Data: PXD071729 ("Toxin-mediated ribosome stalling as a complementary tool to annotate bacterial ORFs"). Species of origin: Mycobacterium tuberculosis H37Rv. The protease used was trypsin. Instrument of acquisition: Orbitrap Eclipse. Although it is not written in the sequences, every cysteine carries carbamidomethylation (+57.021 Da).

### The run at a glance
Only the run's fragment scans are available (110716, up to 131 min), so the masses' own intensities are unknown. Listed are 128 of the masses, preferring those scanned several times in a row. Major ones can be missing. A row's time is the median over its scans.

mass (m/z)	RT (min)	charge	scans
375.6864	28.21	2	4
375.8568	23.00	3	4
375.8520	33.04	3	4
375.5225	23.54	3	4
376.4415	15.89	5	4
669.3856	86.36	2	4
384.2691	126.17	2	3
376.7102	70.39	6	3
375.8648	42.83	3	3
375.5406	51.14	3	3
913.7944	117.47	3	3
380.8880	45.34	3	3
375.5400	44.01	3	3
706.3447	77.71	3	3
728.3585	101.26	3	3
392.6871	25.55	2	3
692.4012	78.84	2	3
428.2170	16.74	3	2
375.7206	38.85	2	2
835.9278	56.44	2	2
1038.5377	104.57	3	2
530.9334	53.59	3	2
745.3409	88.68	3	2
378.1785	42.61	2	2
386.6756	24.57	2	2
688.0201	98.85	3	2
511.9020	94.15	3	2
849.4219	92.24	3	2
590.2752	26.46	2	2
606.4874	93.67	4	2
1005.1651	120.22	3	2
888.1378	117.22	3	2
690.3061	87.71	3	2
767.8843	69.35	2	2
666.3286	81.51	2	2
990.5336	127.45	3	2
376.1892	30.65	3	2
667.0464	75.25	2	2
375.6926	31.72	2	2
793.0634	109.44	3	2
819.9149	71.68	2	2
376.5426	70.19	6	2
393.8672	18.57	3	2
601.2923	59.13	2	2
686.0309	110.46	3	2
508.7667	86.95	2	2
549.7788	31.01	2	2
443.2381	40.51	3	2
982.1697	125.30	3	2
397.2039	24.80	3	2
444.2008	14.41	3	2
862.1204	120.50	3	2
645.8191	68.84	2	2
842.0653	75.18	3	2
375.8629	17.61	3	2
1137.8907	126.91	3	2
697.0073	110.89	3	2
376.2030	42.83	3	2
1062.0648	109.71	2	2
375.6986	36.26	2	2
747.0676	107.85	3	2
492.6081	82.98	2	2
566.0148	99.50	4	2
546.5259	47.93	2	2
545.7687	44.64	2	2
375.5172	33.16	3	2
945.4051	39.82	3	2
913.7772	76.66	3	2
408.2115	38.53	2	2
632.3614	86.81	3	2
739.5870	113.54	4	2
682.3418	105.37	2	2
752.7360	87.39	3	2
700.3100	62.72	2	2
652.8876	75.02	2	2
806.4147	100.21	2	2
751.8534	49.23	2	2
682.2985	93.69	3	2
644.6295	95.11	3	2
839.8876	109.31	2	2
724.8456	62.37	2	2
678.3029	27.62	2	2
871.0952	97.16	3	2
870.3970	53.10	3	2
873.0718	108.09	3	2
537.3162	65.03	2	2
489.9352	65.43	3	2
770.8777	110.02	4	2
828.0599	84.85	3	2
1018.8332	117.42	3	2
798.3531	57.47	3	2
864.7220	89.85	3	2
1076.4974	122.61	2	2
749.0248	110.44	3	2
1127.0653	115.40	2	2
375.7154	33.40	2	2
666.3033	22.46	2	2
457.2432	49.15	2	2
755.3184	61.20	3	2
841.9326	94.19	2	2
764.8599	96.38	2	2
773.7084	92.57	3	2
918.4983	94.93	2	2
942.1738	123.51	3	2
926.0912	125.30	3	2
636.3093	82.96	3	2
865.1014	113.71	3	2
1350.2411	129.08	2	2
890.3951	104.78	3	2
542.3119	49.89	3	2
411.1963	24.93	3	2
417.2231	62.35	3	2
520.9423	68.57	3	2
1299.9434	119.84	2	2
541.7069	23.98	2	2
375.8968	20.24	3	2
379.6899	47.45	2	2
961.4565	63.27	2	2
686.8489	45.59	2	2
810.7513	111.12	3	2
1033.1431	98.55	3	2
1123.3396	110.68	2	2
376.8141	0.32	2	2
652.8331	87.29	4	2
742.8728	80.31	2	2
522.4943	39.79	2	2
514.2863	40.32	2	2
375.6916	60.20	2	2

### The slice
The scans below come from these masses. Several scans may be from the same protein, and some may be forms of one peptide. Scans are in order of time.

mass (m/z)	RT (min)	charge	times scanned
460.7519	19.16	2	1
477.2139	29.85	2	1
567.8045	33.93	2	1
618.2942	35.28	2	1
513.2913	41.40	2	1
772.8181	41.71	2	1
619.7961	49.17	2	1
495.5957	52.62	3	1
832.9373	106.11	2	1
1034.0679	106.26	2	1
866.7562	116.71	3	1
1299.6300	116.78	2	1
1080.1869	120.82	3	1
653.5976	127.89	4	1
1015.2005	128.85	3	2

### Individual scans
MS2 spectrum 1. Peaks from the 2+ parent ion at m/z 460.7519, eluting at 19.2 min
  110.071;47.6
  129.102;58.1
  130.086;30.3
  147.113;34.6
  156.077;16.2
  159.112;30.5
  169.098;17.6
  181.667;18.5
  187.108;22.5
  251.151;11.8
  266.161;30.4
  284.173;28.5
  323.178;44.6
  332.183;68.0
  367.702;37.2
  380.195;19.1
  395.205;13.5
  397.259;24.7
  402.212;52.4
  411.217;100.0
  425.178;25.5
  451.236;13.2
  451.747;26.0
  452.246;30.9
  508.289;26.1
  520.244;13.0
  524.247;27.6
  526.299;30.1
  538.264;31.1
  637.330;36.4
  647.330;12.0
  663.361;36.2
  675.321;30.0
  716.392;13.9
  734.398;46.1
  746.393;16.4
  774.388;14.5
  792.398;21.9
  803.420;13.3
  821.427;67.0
Annotated peaks: 147.113 is y1, 284.173 is y2, 397.259 is y3, 526.299 is y4, 663.361 is y5, 332.183 is y5^2, 734.398 is y6, 367.702 is y6^2, 821.427 is y7, 411.217 is y7^2, 187.108 is b2, 395.205 is b4, 524.247 is b5, 637.330 is b6, 774.388 is b7, 129.102 is y1-18, 130.086 is y1-17, 266.161 is y2-18, 508.289 is y4-18, 323.178 is y5-18^2, 716.392 is y6-18, 803.420 is y7-18, 402.212 is y7-18^2, 169.098 is b2-18, 159.112 is a2, 746.393 is a7, 451.747 is p-18^2, 251.151 is int LH, 380.195 is int HEL, 425.178 is int SAHE, 110.071 is imm(H)
Call: VSAHELHK
Match probability: 99%

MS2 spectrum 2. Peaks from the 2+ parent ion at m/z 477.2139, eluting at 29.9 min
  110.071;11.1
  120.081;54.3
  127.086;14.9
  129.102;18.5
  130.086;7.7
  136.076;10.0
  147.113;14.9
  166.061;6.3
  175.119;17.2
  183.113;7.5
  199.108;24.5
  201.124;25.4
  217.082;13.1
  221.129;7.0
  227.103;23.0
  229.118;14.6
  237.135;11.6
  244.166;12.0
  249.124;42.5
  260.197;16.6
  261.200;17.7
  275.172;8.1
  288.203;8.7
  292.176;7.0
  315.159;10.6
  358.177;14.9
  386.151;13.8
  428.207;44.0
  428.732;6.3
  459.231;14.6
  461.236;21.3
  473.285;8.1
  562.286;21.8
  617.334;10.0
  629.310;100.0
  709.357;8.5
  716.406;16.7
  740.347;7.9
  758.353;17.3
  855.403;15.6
Annotated peaks: 147.113 is y1, 275.172 is y3, 461.236 is y5, 562.286 is y6, 709.357 is y7, 129.102 is y1-18, 130.086 is y1-17, 201.124 is y2-17, 217.082 is a2, 120.081 is imm(F)
Call: EDFTGEGAK
Match probability: 99%

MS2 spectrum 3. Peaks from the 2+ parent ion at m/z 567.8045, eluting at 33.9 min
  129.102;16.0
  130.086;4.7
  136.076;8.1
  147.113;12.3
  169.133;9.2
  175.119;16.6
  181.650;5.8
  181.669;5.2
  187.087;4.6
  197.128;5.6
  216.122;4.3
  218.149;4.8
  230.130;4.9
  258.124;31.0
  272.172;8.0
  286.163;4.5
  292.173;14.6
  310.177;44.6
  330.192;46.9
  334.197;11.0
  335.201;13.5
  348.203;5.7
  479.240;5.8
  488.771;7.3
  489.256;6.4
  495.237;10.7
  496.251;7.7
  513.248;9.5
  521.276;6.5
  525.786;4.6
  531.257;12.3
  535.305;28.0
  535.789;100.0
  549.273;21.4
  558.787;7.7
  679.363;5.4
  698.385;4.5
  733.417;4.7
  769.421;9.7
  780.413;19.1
Annotated peaks: nothing assigned
Call: no confident match

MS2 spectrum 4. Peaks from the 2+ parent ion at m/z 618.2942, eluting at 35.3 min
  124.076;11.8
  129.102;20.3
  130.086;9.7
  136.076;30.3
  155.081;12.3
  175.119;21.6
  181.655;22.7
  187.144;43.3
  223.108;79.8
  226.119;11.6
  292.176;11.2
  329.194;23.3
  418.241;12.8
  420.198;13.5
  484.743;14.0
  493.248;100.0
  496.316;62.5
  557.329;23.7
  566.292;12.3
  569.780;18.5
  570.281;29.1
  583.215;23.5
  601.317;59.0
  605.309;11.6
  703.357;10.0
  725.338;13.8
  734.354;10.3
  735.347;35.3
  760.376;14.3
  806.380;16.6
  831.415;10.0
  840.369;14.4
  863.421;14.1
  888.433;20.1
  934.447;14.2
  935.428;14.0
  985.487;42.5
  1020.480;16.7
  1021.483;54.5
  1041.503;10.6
Annotated peaks: 566.292 is y5, 703.357 is y6, 760.376 is y7, 831.415 is y8, 888.433 is y9, 985.487 is y10, 493.248 is y10^2, 129.102 is y1-18, 130.086 is y1-17, 223.108 is a2, 226.119 is int PGA, 420.198 is int PGAGH, 136.076 is imm(Y)
Call: SYPGAGHSFANK
Match probability: 99%

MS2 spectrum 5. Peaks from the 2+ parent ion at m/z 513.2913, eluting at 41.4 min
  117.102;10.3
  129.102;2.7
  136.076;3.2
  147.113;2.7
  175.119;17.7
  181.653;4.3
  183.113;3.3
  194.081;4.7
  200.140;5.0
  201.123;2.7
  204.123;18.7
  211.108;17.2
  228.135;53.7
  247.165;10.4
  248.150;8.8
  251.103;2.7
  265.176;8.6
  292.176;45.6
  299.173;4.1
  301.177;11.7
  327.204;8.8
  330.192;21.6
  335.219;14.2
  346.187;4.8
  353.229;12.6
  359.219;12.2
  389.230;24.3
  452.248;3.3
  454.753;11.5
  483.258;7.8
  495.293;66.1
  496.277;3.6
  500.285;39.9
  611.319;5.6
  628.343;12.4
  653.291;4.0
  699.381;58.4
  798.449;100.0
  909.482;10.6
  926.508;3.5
Annotated peaks: 175.119 is y1, 500.285 is y4, 628.343 is y5, 699.381 is y6, 798.449 is y7, 926.508 is y8, 228.135 is b2, 327.204 is b3, 483.258 is y4-17, 611.319 is y5-17, 909.482 is y8-17, 454.753 is y8-18^2, 211.108 is b2-17, 200.140 is a2, 299.173 is int QVA
Call: VQVAQPIDR
Match probability: 99%

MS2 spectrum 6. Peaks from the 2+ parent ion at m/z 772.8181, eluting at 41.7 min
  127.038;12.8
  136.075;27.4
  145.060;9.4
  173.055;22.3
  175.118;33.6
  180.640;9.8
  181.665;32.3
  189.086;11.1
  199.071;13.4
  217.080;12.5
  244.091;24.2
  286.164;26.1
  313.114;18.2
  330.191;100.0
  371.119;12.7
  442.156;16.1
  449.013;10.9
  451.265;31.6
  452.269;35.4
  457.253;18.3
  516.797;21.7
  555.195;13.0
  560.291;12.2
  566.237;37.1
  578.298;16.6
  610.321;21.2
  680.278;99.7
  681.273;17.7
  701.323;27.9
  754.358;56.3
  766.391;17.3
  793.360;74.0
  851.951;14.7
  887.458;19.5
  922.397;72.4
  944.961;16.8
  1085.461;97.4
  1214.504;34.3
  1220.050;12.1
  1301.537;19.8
Annotated peaks: 175.118 is y1, 566.237 is y5, 680.278 is y6, 793.360 is y7, 922.397 is y8, 1085.461 is y9, 1214.504 is y10, 1301.537 is y11, 173.055 is b2, 244.091 is b3, 313.114 is b4-18, 442.156 is b5-18, 145.060 is a2, 189.086 is int SE-28, 199.071 is int SE-18, 217.080 is int SE, 136.075 is imm(Y)
Call: DGASEYEINGSSCR
Match probability: 99%

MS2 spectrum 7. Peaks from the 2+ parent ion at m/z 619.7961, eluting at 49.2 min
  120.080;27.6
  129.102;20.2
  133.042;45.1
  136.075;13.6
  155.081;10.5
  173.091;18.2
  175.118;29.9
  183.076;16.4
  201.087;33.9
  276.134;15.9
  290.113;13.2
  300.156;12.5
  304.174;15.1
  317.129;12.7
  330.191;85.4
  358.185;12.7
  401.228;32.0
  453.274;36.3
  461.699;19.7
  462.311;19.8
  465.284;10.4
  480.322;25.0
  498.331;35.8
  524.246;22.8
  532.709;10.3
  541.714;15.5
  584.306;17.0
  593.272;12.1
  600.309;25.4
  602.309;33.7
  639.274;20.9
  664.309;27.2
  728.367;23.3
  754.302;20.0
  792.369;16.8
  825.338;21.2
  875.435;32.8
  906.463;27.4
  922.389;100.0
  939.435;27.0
Annotated peaks: 175.118 is y1, 593.272 is y5, 664.309 is y6, 792.369 is y7, 939.435 is y8, 201.087 is b2, 300.156 is b3, 600.309 is y6-64, 728.367 is y7-64, 875.435 is y8-64, 183.076 is b2-18, 173.091 is a2, 120.080 is imm(F)
Call: EAVFQAEAAM[Oxidation]R
Match probability: 99%
Probably mixed in: GVCPADDFSDR, 2+, precursor 619.76. Ions: 317.129 is b3, 524.246 is y4, 639.274 is y5, 754.302 is y6, 825.338 is y7, 922.389 is y8

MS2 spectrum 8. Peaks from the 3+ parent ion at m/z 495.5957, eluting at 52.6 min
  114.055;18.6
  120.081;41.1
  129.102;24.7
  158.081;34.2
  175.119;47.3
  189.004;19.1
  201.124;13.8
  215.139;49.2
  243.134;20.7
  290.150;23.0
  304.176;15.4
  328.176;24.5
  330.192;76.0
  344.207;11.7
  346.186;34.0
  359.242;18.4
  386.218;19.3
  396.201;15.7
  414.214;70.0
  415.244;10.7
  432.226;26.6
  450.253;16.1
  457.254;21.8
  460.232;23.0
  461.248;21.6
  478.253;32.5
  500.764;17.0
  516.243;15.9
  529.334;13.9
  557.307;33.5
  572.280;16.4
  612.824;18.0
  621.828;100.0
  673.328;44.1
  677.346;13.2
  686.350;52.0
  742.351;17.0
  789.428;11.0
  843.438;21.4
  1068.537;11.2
Annotated peaks: 175.119 is y1, 290.150 is y2, 516.243 is y4, 500.764 is y8^2, 557.307 is y9^2, 621.828 is y10^2, 686.350 is y11^2, 243.134 is b2, 742.351 is y6-17, 612.824 is y10-18^2, 677.346 is y11-18^2, 215.139 is a2
Call: LEEILQSRPEDR
Match probability: 99%
Probably mixed in: FGLTDGQPR, 2+, precursor 495.75. Ions: 457.254 is y4, 572.280 is y5, 673.328 is y6, 843.438 is y8

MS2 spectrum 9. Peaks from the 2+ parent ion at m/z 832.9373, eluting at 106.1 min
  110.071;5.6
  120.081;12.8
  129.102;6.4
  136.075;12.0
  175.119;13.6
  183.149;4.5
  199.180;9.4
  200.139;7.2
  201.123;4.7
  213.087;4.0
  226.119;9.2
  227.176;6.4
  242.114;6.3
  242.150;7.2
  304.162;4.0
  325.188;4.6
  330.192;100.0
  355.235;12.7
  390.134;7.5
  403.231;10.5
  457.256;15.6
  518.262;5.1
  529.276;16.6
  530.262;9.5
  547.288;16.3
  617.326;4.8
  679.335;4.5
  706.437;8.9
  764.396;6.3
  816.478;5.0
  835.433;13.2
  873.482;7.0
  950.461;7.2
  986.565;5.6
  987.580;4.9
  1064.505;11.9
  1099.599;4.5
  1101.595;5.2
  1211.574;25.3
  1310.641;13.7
Annotated peaks: 175.119 is y1, 304.162 is y2, 403.231 is y3, 518.262 is y4, 617.326 is y5, 764.396 is y6, 835.433 is y7, 950.461 is y8, 1064.505 is y9, 1211.574 is y10, 1310.641 is y11, 227.176 is b2, 355.235 is b3, 199.180 is a2, 120.081 is imm(F)
Call: ILQVFNDAFVDVER
Match probability: 99%

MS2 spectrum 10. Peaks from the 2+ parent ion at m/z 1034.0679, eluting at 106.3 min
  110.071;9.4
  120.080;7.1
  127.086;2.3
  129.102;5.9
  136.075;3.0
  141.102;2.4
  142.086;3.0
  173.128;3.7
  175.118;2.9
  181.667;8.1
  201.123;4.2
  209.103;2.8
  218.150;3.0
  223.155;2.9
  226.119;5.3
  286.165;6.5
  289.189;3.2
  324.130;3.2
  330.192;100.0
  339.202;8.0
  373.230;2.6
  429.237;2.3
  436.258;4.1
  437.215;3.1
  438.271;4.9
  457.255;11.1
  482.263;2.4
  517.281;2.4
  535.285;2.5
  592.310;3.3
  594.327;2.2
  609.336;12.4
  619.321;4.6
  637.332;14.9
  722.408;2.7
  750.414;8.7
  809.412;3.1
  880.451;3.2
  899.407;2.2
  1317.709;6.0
Annotated peaks: 218.150 is y2, 289.189 is y3, 436.258 is y4, 594.327 is y6, 809.412 is y8, 880.451 is y9, 1317.709 is y13, 201.123 is b2, 429.237 is b4, 637.332 is b6, 750.414 is b7, 129.102 is y1-18, 482.263 is b5-18, 619.321 is b6-18, 173.128 is a2, 609.336 is a6, 324.130 is int DAH, 339.202 is int IPQ, 437.215 is int LDAH, 438.271 is int PQLV, 110.071 is imm(H), 120.080 is imm(F)
Call: SLLDAHIPQLVASQSAFAAK
Match probability: 99%

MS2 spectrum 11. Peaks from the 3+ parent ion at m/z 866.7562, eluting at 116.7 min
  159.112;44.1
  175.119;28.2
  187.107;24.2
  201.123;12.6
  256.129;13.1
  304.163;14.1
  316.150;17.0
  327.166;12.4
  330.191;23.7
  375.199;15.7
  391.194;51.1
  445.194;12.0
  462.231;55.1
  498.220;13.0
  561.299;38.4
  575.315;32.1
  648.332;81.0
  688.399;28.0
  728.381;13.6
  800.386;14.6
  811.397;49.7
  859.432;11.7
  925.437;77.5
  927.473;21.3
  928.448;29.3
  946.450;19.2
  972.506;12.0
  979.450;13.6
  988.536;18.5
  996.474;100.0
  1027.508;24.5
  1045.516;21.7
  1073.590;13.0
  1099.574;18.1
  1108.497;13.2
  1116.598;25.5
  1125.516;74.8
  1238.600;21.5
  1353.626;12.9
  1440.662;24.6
Annotated peaks: 175.119 is y1, 304.163 is y2, 391.194 is y3, 561.299 is y5, 648.332 is y6, 811.397 is y7, 925.437 is y8, 996.474 is y9, 1125.516 is y10, 1238.600 is y11, 1353.626 is y12, 1440.662 is y13, 187.107 is b2, 946.450 is b11, 1045.516 is b12, 979.450 is y9-17, 1108.497 is y10-17, 256.129 is b3-18, 327.166 is b4-18, 800.386 is b9-18, 1027.508 is b12-18, 159.112 is a2, 201.123 is int IS, 316.150 is int ISD, 445.194 is int SDLE
Call: SVSASGDTLGAVISDLEANYSGISER
Match probability: 99%

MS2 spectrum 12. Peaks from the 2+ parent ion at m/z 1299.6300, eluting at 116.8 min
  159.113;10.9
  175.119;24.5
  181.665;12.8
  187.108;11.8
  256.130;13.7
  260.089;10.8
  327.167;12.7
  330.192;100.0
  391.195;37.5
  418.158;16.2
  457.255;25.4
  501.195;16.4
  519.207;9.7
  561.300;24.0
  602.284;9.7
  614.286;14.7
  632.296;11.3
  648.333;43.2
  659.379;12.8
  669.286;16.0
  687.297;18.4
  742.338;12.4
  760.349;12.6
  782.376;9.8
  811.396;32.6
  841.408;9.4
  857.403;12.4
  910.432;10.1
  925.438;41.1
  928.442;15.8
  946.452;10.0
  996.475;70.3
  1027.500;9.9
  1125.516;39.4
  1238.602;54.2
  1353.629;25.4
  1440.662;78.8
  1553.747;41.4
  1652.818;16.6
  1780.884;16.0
The same neutral mass as scan 11, in a different charge state and at about the same time. The peaks in common include that scan's y6, y7, y8, y9, y10, y11, y12 and y13.
Annotated peaks: 175.119 is y1, 391.195 is y3, 561.300 is y5, 648.333 is y6, 811.396 is y7, 925.438 is y8, 996.475 is y9, 1125.516 is y10, 1238.602 is y11, 1353.629 is y12, 1440.662 is y13, 1553.747 is y14, 1652.818 is y15, 1780.884 is y17, 187.108 is b2, 946.452 is b11, 256.130 is b3-18, 327.167 is b4-18, 687.297 is b8-18, 857.403 is b10-18, 928.442 is b11-18, 1027.500 is b12-18, 159.113 is a2, 260.089 is int SGD
Call: SVSASGDTLGAVISDLEANYSGISER
Match probability: 99%

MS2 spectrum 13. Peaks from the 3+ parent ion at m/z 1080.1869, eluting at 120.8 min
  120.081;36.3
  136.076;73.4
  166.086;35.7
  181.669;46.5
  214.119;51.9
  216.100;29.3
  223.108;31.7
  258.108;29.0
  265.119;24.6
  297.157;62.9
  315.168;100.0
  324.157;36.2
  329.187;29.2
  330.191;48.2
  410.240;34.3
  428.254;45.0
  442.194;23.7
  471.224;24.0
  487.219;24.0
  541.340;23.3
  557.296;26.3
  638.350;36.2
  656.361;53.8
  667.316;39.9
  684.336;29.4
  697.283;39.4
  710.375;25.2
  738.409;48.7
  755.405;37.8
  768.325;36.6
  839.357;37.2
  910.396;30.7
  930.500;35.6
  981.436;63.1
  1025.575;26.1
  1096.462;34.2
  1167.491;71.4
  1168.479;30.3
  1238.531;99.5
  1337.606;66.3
Annotated peaks: nothing assigned
Call: unassigned

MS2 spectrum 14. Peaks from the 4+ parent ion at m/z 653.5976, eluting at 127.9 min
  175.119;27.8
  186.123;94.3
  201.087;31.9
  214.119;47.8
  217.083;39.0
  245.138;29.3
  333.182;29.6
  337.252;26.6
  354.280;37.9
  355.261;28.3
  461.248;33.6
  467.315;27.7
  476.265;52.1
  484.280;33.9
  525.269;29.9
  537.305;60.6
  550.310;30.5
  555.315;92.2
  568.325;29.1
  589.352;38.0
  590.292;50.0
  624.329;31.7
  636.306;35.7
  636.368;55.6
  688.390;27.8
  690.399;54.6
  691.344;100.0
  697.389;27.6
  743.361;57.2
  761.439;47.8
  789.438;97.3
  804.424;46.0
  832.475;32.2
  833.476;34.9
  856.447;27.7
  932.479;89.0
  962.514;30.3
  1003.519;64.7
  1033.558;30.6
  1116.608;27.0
Annotated peaks: 175.119 is y1, 461.248 is y4, 590.292 is y5, 691.344 is y6, 804.424 is y7, 932.479 is y9, 1003.519 is y10, 1116.608 is y11, 217.083 is b2, 743.361 is b8, 856.447 is b9, 525.269 is b6-18
Call: SELAAAEALAAQLNAALAGALTEQSAR
Match probability: 90%
Probably mixed in: NVLADLAVEAEAATIVAMR, 3+, precursor 653.02. Ions: 214.119 is b2, 476.265 is y4, 589.352 is y5, 690.399 is y6, 697.389 is b7, 761.439 is y7, 832.475 is y8

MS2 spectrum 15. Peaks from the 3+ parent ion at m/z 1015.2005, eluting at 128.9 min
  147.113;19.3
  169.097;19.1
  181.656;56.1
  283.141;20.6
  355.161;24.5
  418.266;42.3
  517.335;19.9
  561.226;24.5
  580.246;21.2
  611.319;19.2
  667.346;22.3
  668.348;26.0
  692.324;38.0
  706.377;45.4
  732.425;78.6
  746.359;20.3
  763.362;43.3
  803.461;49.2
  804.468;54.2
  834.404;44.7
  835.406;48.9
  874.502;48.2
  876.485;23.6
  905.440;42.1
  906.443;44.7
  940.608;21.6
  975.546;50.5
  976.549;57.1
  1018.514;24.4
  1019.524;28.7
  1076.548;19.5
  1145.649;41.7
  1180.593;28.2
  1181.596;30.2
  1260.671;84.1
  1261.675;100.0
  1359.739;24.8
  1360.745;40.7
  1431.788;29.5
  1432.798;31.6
Annotated peaks: 147.113 is y1, 418.266 is y4, 517.335 is y5, 732.425 is y8, 803.461 is y9, 874.502 is y10, 975.546 is y11, 1145.649 is y13, 1260.671 is y14, 1359.739 is y15, 692.324 is b7, 763.362 is b8, 834.404 is b9, 905.440 is b10, 1018.514 is b11, 561.226 is b6-18, 169.097 is int PA, 355.161 is int PAAD, 906.443 is b10 M+1, 976.549 is y11 M+1, 1019.524 is b11 M+1, 1261.675 is y14 M+1, 1360.745 is y15 M+1
Call: SGYEAALAAALGPAADALAVDGLTAAGSAVSALK
Match probability: 90%

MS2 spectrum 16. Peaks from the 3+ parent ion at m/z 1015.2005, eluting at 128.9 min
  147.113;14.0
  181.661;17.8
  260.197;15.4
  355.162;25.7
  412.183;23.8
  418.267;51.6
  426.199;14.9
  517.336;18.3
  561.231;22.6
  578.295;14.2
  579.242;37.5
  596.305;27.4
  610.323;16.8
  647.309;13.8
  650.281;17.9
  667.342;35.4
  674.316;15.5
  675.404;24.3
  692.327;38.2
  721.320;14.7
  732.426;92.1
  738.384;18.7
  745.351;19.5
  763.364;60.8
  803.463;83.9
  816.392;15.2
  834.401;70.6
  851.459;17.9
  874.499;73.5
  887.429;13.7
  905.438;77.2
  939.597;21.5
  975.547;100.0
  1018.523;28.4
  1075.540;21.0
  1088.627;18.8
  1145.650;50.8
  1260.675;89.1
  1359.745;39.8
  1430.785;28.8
The same precursor as scan 15 and at about the same time. The peaks in common include scan 15's y5, y8, y9, y10, y11, y13, y14 and y15.
Annotated peaks: 147.113 is y1, 260.197 is y2, 418.267 is y4, 517.336 is y5, 675.404 is y7, 732.426 is y8, 803.463 is y9, 874.499 is y10, 975.547 is y11, 1088.627 is y12, 1145.650 is y13, 1260.675 is y14, 1359.745 is y15, 1430.785 is y16, 579.242 is b6, 692.327 is b7, 763.364 is b8, 834.401 is b9, 905.438 is b10, 1018.523 is b11, 1075.540 is b12, 561.231 is b6-18, 674.316 is b7-18, 745.351 is b8-18, 816.392 is b9-18, 887.429 is b10-18, 355.162 is int PAAD, 426.199 is int PAADA
Call: SGYEAALAAALGPAADALAVDGLTAAGSAVSALK
Match probability: 99%

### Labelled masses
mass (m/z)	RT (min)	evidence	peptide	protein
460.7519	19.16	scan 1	VSAHELHK	desA1
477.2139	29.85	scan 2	EDFTGEGAK	desA1
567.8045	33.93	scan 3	unknown	-
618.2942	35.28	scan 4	SYPGAGHSFANK	Conserved protein (O86353)
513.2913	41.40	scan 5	VQVAQPIDR	smc
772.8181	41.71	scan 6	DGASEYEINGSSCR	smc
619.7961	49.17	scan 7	EAVFQAEAAM[Oxidation]R	smc
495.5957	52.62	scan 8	LEEILQSRPEDR	smc
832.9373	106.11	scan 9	ILQVFNDAFVDVER	smc
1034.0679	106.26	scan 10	SLLDAHIPQLVASQSAFAAK	esxG
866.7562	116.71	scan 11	SVSASGDTLGAVISDLEANYSGISER	cysO
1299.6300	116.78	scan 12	SVSASGDTLGAVISDLEANYSGISER	cysO
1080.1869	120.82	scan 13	unknown	-
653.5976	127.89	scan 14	SELAAAEALAAQLNAALAGALTEQSAR	smc
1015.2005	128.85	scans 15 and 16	SGYEAALAAALGPAADALAVDGLTAAGSAVSALK	smc

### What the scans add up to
- Scans 1 and 2: 2 peptides of Putative acyl-[acyl-carrier-protein] desaturase DesA1 (desA1, P9WNZ7). These scans cover residues 276-284 and 321-328 of its 338 residues.
- Scans 5, 6, 7, 8, 9, 14, 15 and 16: 7 peptides of Chromosome partition protein Smc (smc, P9WGF3). These scans cover residues 107-120, 146-157, 242-252, 527-560, 672-698, 774-782 and 1043-1056 of its 1205 residues.